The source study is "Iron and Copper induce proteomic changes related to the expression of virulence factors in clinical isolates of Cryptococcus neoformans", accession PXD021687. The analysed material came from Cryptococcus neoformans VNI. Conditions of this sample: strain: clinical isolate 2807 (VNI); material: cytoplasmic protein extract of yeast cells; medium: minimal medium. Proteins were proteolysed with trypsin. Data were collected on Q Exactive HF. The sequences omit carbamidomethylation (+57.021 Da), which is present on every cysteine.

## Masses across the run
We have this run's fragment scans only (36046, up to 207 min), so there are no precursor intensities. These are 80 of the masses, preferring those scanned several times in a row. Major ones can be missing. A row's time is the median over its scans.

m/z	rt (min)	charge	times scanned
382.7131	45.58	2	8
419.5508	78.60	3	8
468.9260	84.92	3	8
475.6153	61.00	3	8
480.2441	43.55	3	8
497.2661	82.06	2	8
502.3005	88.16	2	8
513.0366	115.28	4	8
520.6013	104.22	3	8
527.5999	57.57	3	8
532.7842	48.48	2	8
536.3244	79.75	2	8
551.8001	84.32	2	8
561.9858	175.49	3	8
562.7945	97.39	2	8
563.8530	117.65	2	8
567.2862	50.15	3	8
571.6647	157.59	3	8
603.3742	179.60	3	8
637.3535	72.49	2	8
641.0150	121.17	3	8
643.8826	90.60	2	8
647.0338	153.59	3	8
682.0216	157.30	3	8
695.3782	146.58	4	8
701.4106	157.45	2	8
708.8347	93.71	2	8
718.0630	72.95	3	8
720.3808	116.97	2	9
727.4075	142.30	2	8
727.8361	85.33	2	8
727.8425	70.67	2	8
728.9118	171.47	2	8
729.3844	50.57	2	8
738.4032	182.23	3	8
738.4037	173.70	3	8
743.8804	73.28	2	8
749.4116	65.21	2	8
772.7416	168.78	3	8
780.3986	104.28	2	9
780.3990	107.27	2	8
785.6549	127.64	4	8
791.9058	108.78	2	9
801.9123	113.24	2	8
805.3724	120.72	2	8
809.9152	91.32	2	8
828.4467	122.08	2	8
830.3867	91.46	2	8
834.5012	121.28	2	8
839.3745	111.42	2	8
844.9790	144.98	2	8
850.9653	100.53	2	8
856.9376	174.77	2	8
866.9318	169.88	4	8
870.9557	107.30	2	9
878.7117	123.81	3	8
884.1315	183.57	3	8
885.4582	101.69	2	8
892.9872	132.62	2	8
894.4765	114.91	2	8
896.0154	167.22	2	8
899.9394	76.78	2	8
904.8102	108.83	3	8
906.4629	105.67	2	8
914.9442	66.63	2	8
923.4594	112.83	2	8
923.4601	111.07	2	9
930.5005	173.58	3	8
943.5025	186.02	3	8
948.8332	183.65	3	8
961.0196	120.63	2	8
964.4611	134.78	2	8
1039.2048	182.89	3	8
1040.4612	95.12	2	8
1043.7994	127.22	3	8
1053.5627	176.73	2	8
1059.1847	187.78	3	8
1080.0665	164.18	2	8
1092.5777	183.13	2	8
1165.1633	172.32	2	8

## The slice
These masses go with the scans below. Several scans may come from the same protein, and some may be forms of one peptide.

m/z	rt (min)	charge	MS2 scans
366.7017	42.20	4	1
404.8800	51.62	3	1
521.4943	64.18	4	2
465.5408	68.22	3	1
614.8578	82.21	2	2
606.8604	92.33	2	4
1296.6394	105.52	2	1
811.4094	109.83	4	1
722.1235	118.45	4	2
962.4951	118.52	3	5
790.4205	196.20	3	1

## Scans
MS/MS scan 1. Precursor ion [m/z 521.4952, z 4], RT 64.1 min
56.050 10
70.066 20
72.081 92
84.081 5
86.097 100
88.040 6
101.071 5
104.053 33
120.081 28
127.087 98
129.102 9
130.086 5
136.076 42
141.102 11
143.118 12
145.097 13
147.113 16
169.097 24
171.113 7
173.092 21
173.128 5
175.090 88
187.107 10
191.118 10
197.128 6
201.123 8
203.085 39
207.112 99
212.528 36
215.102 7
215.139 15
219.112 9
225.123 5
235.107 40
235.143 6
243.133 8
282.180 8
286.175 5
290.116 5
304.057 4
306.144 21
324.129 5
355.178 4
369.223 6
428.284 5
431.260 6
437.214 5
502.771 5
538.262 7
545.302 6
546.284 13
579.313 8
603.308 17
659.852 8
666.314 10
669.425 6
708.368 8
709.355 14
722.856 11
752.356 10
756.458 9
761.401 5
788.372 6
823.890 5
Top hit: AMSFAMLDEDHKQPTAYK (0.90)
Protein: Glutathione reductase (CNAG_02399, J9VS68)
Ion assignments:
* 70.066 = Imm-P
* 84.081 = Imm-K-NH3
* 86.097 = Imm-L/I
* 88.040 = Imm-D
* 101.071 = Imm-Q
* 104.053 = Imm-M
* 120.081 = Imm-F
* 129.102 = y1-H2O
* 130.086 = y1-NH3
* 136.076 = Imm-Y
* 147.113 = y1
* 175.090 = a2
* 203.085 = b2
* 290.116 = b3
* 306.144 = internal SFA
* 579.313 = y5
* 666.314 = y11^2
* 722.856 = y12^2
* 788.372 = y13^2
* 823.890 = y14^2

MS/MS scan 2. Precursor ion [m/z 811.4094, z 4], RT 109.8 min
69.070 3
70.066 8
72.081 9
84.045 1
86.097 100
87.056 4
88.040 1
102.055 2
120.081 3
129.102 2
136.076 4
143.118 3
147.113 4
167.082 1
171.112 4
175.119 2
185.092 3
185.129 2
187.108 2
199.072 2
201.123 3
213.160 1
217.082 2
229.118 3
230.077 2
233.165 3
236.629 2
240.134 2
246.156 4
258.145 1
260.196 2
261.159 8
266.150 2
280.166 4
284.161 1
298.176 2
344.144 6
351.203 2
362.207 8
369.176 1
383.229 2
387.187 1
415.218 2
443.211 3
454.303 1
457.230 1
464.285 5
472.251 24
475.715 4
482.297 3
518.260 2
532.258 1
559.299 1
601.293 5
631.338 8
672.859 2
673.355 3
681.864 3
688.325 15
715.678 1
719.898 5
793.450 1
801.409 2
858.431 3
Top hit: NDKLSYDNIPSVVFSHPTIGSIGLSEPEAR (0.90)
Protein: Glutathione reductase (CNAG_02399, J9VS68)
Ion assignments:
* 70.066 = Imm-P
* 72.081 = Imm-V
* 84.045 = Imm-E-H2O
* 86.097 = Imm-L/I
* 87.056 = a1
* 88.040 = Imm-D
* 102.055 = Imm-E
* 120.081 = Imm-F
* 136.076 = Imm-Y
* 143.118 = internal IG-CO
* 167.082 = internal PS-H2O
* 171.112 = internal IG
* 175.119 = y1
* 185.092 = internal PS
* 187.108 = internal SV
* 199.072 = internal SE-H2O
* 201.123 = internal LS
* 217.082 = internal SE
* 230.077 = b2
* 236.629 = y4^2
* 240.134 = internal IGS-H2O
* 246.156 = y2
* 258.145 = internal IGS
* 266.150 = internal PSV-H2O
* 280.166 = internal IPS-H2O
* 284.161 = internal PSV
* 298.176 = internal IPS
* 383.229 = internal PSVV
* 387.187 = internal GLSE
* 472.251 = y4
* 475.715 = b8^2
* 532.258 = b9^2
* 601.293 = y5
* 688.325 = y6
* 801.409 = y7
* 858.431 = y8

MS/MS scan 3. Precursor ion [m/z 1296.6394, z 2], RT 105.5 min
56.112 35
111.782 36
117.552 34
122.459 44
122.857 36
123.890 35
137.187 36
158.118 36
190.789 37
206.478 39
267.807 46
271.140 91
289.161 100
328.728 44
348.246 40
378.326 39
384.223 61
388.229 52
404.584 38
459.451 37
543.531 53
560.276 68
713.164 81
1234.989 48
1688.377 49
Top hit: GNVIVDDYQNTNVPGIYAVGDVGGR (0.60)
Protein: Glutathione reductase (CNAG_02399, J9VS68), if the peptide is right
Ion assignments:
* 271.140 = b3
* 289.161 = y3
* 384.223 = b4
* 388.229 = y4
* 560.276 = y6

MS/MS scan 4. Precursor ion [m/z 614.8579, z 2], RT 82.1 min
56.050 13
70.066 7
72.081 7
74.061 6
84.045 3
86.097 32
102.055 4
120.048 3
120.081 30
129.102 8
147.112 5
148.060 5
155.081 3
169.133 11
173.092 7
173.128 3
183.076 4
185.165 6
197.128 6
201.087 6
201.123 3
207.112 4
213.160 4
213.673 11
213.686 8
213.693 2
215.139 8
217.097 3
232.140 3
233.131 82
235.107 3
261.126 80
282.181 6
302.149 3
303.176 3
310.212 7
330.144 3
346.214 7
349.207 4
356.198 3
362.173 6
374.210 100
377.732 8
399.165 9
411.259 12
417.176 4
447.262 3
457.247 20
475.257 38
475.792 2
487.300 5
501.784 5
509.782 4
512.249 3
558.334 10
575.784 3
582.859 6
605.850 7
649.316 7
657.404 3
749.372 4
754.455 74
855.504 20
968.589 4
Top hit: M[+15.9949]LLTPVAIAAGR (0.99)
Protein: Glutathione reductase (CNAG_02399, J9VS68)
Ion assignments:
* 70.066 = Imm-P
* 72.081 = Imm-V
* 74.061 = Imm-T
* 86.097 = Imm-L/I
* 120.048 = a1
* 197.128 = b2-CH4SO
* 215.139 = internal LT
* 232.140 = y2
* 233.131 = a2
* 261.126 = b2
* 303.176 = y3
* 310.212 = b3-CH4SO
* 346.214 = a3
* 356.198 = b3-H2O
* 374.210 = b3
* 377.732 = y8^2
* 411.259 = b4-CH4SO
* 447.262 = a4
* 457.247 = b4-H2O
* 475.257 = b4
* 475.792 = y10-H2O^2
* 487.300 = y5
* 558.334 = y6
* 582.859 = prec-CH4SO^2
* 605.850 = prec-H2O^2
* 657.404 = y7
* 754.455 = y8
* 855.504 = b8
* 968.589 = y10

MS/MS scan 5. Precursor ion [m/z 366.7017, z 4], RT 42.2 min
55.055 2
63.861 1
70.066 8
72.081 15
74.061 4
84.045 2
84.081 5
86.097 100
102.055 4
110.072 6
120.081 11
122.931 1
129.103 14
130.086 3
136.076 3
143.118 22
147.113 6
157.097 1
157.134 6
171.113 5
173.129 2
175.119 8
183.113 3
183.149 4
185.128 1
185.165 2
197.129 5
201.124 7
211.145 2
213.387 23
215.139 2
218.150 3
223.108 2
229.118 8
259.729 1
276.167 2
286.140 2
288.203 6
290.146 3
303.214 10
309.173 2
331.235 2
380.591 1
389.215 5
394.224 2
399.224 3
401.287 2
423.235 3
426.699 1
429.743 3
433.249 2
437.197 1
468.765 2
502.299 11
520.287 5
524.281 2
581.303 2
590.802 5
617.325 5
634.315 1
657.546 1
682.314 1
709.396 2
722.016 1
Top hit: LGLDEAGVKYDKR (0.99)
Protein: Glutathione reductase (CNAG_02399, J9VS68)
Ion assignments:
* 72.081 = Imm-V
* 84.045 = Imm-E-H2O
* 84.081 = Imm-K-NH3
* 86.097 = Imm-L/I
* 102.055 = Imm-E
* 129.103 = internal GV-CO
* 136.076 = Imm-Y
* 143.118 = a2
* 157.097 = internal GV
* 171.113 = b2
* 175.119 = y1
* 201.124 = internal LD-CO
* 229.118 = internal LD
* 286.140 = internal GLD
* 303.214 = y2
* 399.224 = b4
* 433.249 = y7^2
* 468.765 = y8^2
* 524.281 = y9-H2O^2
* 581.303 = y4
* 590.802 = y10^2
* 709.396 = y5

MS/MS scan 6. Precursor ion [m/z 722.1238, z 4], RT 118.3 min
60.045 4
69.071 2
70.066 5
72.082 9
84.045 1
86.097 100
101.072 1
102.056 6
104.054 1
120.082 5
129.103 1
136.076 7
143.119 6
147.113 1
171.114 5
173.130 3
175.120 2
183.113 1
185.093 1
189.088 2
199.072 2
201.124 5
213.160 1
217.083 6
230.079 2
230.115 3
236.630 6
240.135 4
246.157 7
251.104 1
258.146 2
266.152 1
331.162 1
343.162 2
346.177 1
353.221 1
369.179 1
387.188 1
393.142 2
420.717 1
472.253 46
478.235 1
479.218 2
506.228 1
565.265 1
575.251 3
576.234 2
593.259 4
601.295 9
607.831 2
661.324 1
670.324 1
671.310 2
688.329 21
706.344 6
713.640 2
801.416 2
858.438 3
Compared with scan 2, this peptide measures about 357.14 Da lighter. Shared peaks include scan 2's y1, y2, y4, y4^2, y5, y6, y7 and y8.
Top hit: LSYDNIPSVVFSHPTIGSIGLSEPEAR (0.90)
Protein: Glutathione reductase (CNAG_02399, J9VS68)
Ion assignments:
* 60.045 = Imm-S
* 70.066 = Imm-P
* 72.082 = Imm-V
* 84.045 = Imm-E-H2O
* 86.097 = Imm-L/I
* 102.056 = Imm-E
* 120.082 = Imm-F
* 136.076 = Imm-Y
* 143.119 = internal IG-CO
* 171.114 = internal IG
* 173.130 = a2
* 175.120 = y1
* 183.113 = b2-H2O
* 185.093 = internal PS
* 189.088 = internal SE-CO
* 199.072 = internal SE-H2O
* 201.124 = b2
* 217.083 = internal SE
* 230.079 = internal DN
* 236.630 = y4^2
* 240.135 = internal IGS-H2O
* 246.157 = y2
* 251.104 = internal SY
* 258.146 = internal IGS
* 343.162 = internal DNI
* 346.177 = b3-H2O
* 387.188 = internal GLSE
* 393.142 = internal YDN
* 420.717 = y8-H2O^2
* 472.253 = y4
* 479.218 = b4
* 506.228 = internal YDNI
* 565.265 = a5
* 575.251 = b5-H2O
* 576.234 = b5-NH3
* 593.259 = b5
* 601.295 = y5
* 670.324 = y6-H2O
* 688.329 = y6
* 706.344 = b6
* 801.416 = y7
* 858.438 = y8

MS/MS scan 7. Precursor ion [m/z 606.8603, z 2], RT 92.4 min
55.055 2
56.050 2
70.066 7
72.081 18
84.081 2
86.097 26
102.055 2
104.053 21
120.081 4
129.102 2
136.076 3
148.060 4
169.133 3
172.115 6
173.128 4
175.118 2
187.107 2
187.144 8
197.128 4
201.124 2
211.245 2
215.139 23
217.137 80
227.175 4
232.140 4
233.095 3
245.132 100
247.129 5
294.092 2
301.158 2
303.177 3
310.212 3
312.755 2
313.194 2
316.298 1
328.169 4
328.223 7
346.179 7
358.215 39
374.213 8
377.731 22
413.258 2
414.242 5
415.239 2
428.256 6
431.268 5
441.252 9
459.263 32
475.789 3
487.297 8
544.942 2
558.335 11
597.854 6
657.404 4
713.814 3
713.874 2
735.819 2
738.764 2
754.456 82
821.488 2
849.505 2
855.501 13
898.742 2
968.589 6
Against scan 4, the neutral mass is about 16.00 Da lighter. Recurring here: that scan's y2, y3, y5, y6, y7, y8, y8^2 and y10. Moved by the same mass: that scan's b2 to 245.132, b3 to 358.215, b4 to 459.263.
Top hit: MLLTPVAIAAGR (0.99)
Protein: Glutathione reductase (CNAG_02399, J9VS68)
Ion assignments:
* 70.066 = Imm-P
* 72.081 = Imm-V
* 86.097 = Imm-L/I
* 104.053 = Imm-M
* 169.133 = internal PV-CO
* 175.118 = y1
* 187.144 = internal LT-CO
* 197.128 = internal PV
* 215.139 = internal LT
* 217.137 = a2
* 227.175 = internal LL
* 232.140 = y2
* 245.132 = b2
* 303.177 = y3
* 310.212 = internal LLT-H2O
* 328.223 = internal LLT
* 358.215 = b3
* 374.213 = y4
* 377.731 = y8^2
* 428.256 = y9^2
* 431.268 = a4
* 441.252 = b4-H2O
* 459.263 = b4
* 475.789 = y10-H2O^2
* 487.297 = y5
* 558.335 = y6
* 597.854 = prec-H2O^2
* 657.404 = y7
* 754.456 = y8
* 821.488 = b8-H2O
* 855.501 = y9
* 968.589 = y10

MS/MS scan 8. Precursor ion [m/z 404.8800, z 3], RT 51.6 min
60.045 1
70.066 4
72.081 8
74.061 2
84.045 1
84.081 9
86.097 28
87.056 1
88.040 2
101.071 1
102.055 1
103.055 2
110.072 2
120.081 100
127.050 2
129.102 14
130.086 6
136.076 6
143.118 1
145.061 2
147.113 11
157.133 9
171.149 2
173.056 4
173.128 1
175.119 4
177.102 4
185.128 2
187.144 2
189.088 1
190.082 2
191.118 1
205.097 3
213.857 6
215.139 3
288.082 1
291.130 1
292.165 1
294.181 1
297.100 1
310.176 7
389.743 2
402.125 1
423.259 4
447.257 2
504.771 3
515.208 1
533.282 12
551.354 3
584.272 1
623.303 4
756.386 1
Top hit: FGDDNIKIYK (0.99)
Protein: Glutathione reductase (CNAG_02399, J9VS68)
Ion assignments:
* 74.061 = y1^2
* 84.081 = Imm-K-NH3
* 86.097 = Imm-L/I
* 87.056 = Imm-N
* 88.040 = Imm-D
* 120.081 = Imm-F
* 129.102 = y1-H2O
* 130.086 = y1-NH3
* 136.076 = Imm-Y
* 145.061 = internal GD-CO
* 147.113 = y1
* 173.056 = internal GD
* 177.102 = a2
* 205.097 = b2
* 288.082 = internal GDD
* 292.165 = y2-H2O
* 310.176 = y2
* 389.743 = y6^2
* 402.125 = internal GDDN
* 423.259 = y3
* 447.257 = y7^2
* 504.771 = y8^2
* 533.282 = y9^2
* 551.354 = y4

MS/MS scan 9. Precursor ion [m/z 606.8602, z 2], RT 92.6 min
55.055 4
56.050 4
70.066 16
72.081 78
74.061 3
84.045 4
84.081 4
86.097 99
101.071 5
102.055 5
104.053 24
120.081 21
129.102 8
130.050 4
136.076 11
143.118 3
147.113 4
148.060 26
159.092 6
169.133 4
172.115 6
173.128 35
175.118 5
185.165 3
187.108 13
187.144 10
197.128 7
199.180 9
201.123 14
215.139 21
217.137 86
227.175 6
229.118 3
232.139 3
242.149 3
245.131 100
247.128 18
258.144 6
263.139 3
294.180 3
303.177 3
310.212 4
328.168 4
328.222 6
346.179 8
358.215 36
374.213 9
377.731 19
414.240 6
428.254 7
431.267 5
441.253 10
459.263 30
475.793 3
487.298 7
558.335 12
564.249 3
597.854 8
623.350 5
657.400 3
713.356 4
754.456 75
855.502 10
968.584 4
The same precursor as scan 7 and at about the same time. Shared peaks include scan 7's y5, y6, y7, y8, y8^2, y9, y9^2 and y10.
Top hit: MLLTPVAIAAGR (0.99)
Protein: Glutathione reductase (CNAG_02399, J9VS68)
Ion assignments:
* 70.066 = Imm-P
* 72.081 = Imm-V
* 74.061 = Imm-T
* 86.097 = Imm-L/I
* 104.053 = Imm-M
* 169.133 = internal PV-CO
* 175.118 = y1
* 187.144 = internal LT-CO
* 197.128 = internal PV
* 199.180 = internal LL-CO
* 215.139 = internal LT
* 217.137 = a2
* 227.175 = internal LL
* 232.139 = y2
* 245.131 = b2
* 303.177 = y3
* 310.212 = internal LLT-H2O
* 328.222 = internal LLT
* 358.215 = b3
* 374.213 = y4
* 377.731 = y8^2
* 428.254 = y9^2
* 431.267 = a4
* 441.253 = b4-H2O
* 459.263 = b4
* 475.793 = y10-H2O^2
* 487.298 = y5
* 558.335 = y6
* 597.854 = prec-H2O^2
* 657.400 = y7
* 754.456 = y8
* 855.502 = y9
* 968.584 = y10

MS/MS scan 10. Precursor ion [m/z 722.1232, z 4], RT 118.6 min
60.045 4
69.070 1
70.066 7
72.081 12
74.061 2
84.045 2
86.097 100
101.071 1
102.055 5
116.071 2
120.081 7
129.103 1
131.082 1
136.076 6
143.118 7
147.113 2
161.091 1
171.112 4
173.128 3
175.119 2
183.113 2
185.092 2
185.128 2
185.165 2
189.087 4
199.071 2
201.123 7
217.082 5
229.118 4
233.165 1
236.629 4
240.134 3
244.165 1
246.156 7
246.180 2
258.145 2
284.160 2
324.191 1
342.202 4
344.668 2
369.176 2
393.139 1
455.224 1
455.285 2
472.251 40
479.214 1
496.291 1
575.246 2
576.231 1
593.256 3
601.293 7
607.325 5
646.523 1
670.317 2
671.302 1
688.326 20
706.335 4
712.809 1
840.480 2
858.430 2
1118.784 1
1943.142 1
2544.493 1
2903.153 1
Same precursor as scan 6 and at about the same time. The peaks in common include that scan's b6, y1, y2, y4, y4^2, y5, y6 and y8.
Top hit: LSYDNIPSVVFSHPTIGSIGLSEPEAR (0.90)
Protein: Glutathione reductase (CNAG_02399, J9VS68)
Ion assignments:
* 60.045 = Imm-S
* 70.066 = Imm-P
* 72.081 = Imm-V
* 74.061 = Imm-T
* 84.045 = Imm-E-H2O
* 86.097 = Imm-L/I
* 102.055 = Imm-E
* 120.081 = Imm-F
* 136.076 = Imm-Y
* 143.118 = internal IG-CO
* 171.112 = internal IG
* 173.128 = a2
* 175.119 = y1
* 183.113 = b2-H2O
* 185.092 = internal PS
* 189.087 = internal SE-CO
* 199.071 = internal SE-H2O
* 201.123 = b2
* 217.082 = internal SE
* 236.629 = y4^2
* 240.134 = internal IGS-H2O
* 246.156 = y2
* 258.145 = internal IGS
* 284.160 = internal PSV
* 344.668 = y6^2
* 393.139 = internal YDN
* 455.224 = y4-NH3
* 472.251 = y4
* 479.214 = b4
* 575.246 = b5-H2O
* 576.231 = b5-NH3
* 593.256 = b5
* 601.293 = y5
* 670.317 = y6-H2O
* 671.302 = y6-NH3
* 688.326 = y6
* 706.335 = b6
* 858.430 = y8

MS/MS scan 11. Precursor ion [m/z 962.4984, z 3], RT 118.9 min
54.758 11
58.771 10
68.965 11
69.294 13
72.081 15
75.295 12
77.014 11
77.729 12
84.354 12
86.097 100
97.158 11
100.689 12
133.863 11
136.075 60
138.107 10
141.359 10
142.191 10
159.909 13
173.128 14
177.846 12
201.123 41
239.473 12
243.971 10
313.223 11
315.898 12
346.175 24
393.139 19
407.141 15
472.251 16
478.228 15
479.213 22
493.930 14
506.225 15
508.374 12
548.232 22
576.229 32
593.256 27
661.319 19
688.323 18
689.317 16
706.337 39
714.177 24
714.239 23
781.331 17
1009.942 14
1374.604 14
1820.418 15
The same neutral mass as scan 6, in a different charge state. The peaks in common include that scan's b2, b4, b5, b6, y4 and y6.
Top hit: LSYDNIPSVVFSHPTIGSIGLSEPEAR (0.60)
Protein: Glutathione reductase (CNAG_02399, J9VS68), if the peptide is right
Ion assignments:
* 72.081 = Imm-V
* 86.097 = Imm-L/I
* 136.075 = Imm-Y
* 173.128 = a2
* 201.123 = b2
* 346.175 = b3-H2O
* 393.139 = internal YDN
* 472.251 = y4
* 479.213 = b4
* 506.225 = internal YDNI
* 576.229 = b5-NH3
* 593.256 = b5
* 688.323 = y6
* 689.317 = b6-NH3
* 706.337 = b6

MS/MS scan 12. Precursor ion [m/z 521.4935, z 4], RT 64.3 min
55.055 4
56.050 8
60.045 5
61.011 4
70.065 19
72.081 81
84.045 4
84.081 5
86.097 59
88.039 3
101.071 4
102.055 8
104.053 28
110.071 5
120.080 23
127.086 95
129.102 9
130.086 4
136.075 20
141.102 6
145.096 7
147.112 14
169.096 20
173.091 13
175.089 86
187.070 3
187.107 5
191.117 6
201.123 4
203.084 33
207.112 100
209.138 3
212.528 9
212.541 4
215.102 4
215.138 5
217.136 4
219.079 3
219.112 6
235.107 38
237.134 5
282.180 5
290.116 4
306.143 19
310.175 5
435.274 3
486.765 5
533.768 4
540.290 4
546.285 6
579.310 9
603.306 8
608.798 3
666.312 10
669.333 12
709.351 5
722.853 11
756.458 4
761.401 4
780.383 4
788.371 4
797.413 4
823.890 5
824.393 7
Same precursor as scan 1 and at about the same time. The peaks in common include that scan's b2, b3, y1, y5, y11^2, y12^2, y13^2 and y14^2.
Top hit: AMSFAMLDEDHKQPTAYK (0.90)
Protein: Glutathione reductase (CNAG_02399, J9VS68)
Ion assignments:
* 60.045 = Imm-S
* 70.065 = Imm-P
* 84.045 = Imm-E-H2O
* 84.081 = Imm-K-NH3
* 86.097 = Imm-L/I
* 88.039 = Imm-D
* 101.071 = Imm-Q
* 102.055 = Imm-E
* 104.053 = Imm-M
* 110.071 = Imm-H
* 120.080 = Imm-F
* 129.102 = y1-H2O
* 130.086 = y1-NH3
* 136.075 = Imm-Y
* 147.112 = y1
* 175.089 = a2
* 203.084 = b2
* 290.116 = b3
* 306.143 = internal SFA
* 310.175 = y2
* 486.765 = y8^2
* 579.310 = y5
* 608.798 = y10^2
* 666.312 = y11^2
* 722.853 = y12^2
* 788.371 = y13^2
* 823.890 = y14^2
* 824.393 = y14^2 13C

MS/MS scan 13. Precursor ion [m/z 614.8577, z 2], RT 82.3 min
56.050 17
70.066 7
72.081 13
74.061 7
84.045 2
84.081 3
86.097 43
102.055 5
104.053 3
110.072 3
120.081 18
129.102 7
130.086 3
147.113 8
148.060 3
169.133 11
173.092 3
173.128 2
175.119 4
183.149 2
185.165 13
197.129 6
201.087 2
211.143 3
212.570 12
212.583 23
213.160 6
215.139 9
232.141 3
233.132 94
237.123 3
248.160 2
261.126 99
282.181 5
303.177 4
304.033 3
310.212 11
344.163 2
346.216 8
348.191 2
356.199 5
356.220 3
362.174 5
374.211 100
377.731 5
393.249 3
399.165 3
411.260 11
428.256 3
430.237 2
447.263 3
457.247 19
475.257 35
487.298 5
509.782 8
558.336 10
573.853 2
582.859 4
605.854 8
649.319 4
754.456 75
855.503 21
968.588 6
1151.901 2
Same precursor as scan 4 and at about the same time. Recurring here: scan 4's b8, y2, y3, y5, y6, y8, y8^2 and y10.
Top hit: M[+15.9949]LLTPVAIAAGR (0.99)
Protein: Glutathione reductase (CNAG_02399, J9VS68)
Ion assignments:
* 70.066 = Imm-P
* 72.081 = Imm-V
* 74.061 = Imm-T
* 86.097 = Imm-L/I
* 104.053 = Imm-M
* 175.119 = y1
* 197.129 = b2-CH4SO
* 215.139 = internal LT
* 232.141 = y2
* 233.132 = a2
* 261.126 = b2
* 303.177 = y3
* 310.212 = b3-CH4SO
* 346.216 = a3
* 356.199 = b3-H2O
* 374.211 = b3
* 377.731 = y8^2
* 411.260 = b4-CH4SO
* 428.256 = y9^2
* 447.263 = a4
* 457.247 = b4-H2O
* 475.257 = b4
* 487.298 = y5
* 558.336 = y6
* 582.859 = prec-CH4SO^2
* 605.854 = prec-H2O^2
* 754.456 = y8
* 855.503 = b8
* 968.588 = y10

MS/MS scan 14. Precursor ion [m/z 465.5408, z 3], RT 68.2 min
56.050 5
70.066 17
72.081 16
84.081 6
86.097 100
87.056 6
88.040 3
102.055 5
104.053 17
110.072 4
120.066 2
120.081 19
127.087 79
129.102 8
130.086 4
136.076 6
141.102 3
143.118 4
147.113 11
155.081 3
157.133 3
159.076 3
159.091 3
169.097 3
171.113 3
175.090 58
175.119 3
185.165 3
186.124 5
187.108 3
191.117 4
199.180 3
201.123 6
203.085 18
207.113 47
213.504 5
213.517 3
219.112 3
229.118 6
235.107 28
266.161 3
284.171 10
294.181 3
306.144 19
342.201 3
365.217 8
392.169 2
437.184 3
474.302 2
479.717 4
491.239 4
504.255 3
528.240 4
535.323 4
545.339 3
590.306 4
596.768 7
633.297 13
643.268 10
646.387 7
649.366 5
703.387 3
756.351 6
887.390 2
Against scan 12, this peptide measures about 688.34 Da lighter. Recurring here: that scan's b2 and y1. Shifted by that mass, divided by the ion's charge: scan 12's y14^2 to 479.717 (y8^2 here).
Top hit: AMSFAMLDEDHK (0.99)
Protein: Glutathione reductase (CNAG_02399, J9VS68)
Ion assignments:
* 84.081 = Imm-K-NH3
* 86.097 = Imm-L/I
* 88.040 = Imm-D
* 102.055 = Imm-E
* 104.053 = Imm-M
* 110.072 = Imm-H
* 120.081 = Imm-F
* 129.102 = y1-H2O
* 130.086 = y1-NH3
* 147.113 = y1
* 175.090 = a2
* 191.117 = internal FA-CO
* 201.123 = internal LD-CO
* 203.085 = b2
* 207.113 = internal SF-CO
* 219.112 = internal FA
* 229.118 = internal LD
* 235.107 = internal SF
* 266.161 = y2-H2O
* 284.171 = y2
* 306.144 = internal SFA
* 437.184 = b4
* 479.717 = y8^2
* 528.240 = y4
* 596.768 = y10^2
* 643.268 = y5
* 756.351 = y6
* 887.390 = y7
Probably co-isolated: ARFEEINAVAFK (3+, m/z 465.59): y2 294.181, y3 365.217, b4 504.255, y5 535.323, b5 633.297, y6 649.366

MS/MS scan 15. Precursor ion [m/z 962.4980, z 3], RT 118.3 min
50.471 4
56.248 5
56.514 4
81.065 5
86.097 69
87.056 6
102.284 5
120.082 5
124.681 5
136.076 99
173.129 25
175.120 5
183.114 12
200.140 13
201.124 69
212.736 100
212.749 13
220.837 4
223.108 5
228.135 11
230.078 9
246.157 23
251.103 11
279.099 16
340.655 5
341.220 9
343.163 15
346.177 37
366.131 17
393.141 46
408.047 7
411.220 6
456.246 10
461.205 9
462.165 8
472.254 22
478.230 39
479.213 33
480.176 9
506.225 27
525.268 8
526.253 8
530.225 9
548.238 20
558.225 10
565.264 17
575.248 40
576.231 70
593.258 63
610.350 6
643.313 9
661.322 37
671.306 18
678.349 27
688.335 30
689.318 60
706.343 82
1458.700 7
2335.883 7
Same neutral mass as scan 6, in a different charge state and at about the same time. Shared peaks include that scan's b2, b4, b5, b6, y1, y2, y4 and y6.
Top hit: LSYDNIPSVVFSHPTIGSIGLSEPEAR (0.90)
Protein: Glutathione reductase (CNAG_02399, J9VS68)
Ion assignments:
* 86.097 = Imm-L/I
* 87.056 = Imm-N
* 120.082 = Imm-F
* 136.076 = Imm-Y
* 173.129 = a2
* 175.120 = y1
* 183.114 = b2-H2O
* 200.140 = internal NI-CO
* 201.124 = b2
* 223.108 = internal SY-CO
* 228.135 = internal NI
* 230.078 = internal DN
* 246.157 = y2
* 251.103 = internal SY
* 279.099 = internal YD
* 343.163 = internal DNI
* 346.177 = b3-H2O
* 366.131 = internal SYD
* 393.141 = internal YDN
* 456.246 = internal PTIGS
* 461.205 = b4-H2O
* 472.254 = y4
* 479.213 = b4
* 480.176 = internal SYDN
* 506.225 = internal YDNI
* 565.264 = a5
* 575.248 = b5-H2O
* 576.231 = b5-NH3
* 593.258 = b5
* 671.306 = y6-NH3
* 678.349 = a6
* 688.335 = y6
* 689.318 = b6-NH3
* 706.343 = b6

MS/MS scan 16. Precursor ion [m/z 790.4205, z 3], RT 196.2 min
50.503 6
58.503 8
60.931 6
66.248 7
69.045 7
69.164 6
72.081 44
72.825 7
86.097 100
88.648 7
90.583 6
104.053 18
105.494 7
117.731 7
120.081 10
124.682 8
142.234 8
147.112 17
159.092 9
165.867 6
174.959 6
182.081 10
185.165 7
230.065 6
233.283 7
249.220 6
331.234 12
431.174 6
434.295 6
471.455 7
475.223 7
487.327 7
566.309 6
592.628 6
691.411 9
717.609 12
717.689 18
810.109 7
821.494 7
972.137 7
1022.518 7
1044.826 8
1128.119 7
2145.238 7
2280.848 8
Top hit: VVGLHIIGEGSDEMLQGFGVAIK (0.50)
Protein: Glutathione reductase (CNAG_02399, J9VS68), if the peptide is right
Ion assignments:
* 72.081 = Imm-V
* 86.097 = Imm-L/I
* 104.053 = Imm-M
* 120.081 = Imm-F
* 147.112 = y1
* 331.234 = y3
* 487.327 = y5
* 691.411 = y7

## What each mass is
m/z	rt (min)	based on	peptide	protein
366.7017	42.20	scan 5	LGLDEAGVKYDKR	Glutathione reductase (J9VS68)
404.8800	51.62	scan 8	FGDDNIKIYK	Glutathione reductase (J9VS68)
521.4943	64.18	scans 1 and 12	AMSFAMLDEDHKQPTAYK	Glutathione reductase (J9VS68)
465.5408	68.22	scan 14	AMSFAMLDEDHK	Glutathione reductase (J9VS68)
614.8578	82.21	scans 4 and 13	M[+15.9949]LLTPVAIAAGR	Glutathione reductase (J9VS68)
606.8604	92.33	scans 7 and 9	MLLTPVAIAAGR	Glutathione reductase (J9VS68)
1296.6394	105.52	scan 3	GNVIVDDYQNTNVPGIYAVGDVGGR (uncertain)	Glutathione reductase (J9VS68), if the peptide is right
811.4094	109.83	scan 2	NDKLSYDNIPSVVFSHPTIGSIGLSEPEAR	Glutathione reductase (J9VS68)
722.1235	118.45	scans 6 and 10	LSYDNIPSVVFSHPTIGSIGLSEPEAR	Glutathione reductase (J9VS68)
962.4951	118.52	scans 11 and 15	LSYDNIPSVVFSHPTIGSIGLSEPEAR	Glutathione reductase (J9VS68)
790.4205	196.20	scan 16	VVGLHIIGEGSDEMLQGFGVAIK (uncertain)	Glutathione reductase (J9VS68), if the peptide is right

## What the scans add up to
- Scans 1, 2, 4, 5, 6, 7, 8, 9, 10, 12, 13, 14 and 15: 7 peptides of Glutathione reductase (CNAG_02399, J9VS68). These scans cover residues 295-307, 333-344, 358-387, 390-399 and 404-421 of its 479 residues. Scans 3, 11 and 16 may belong here too.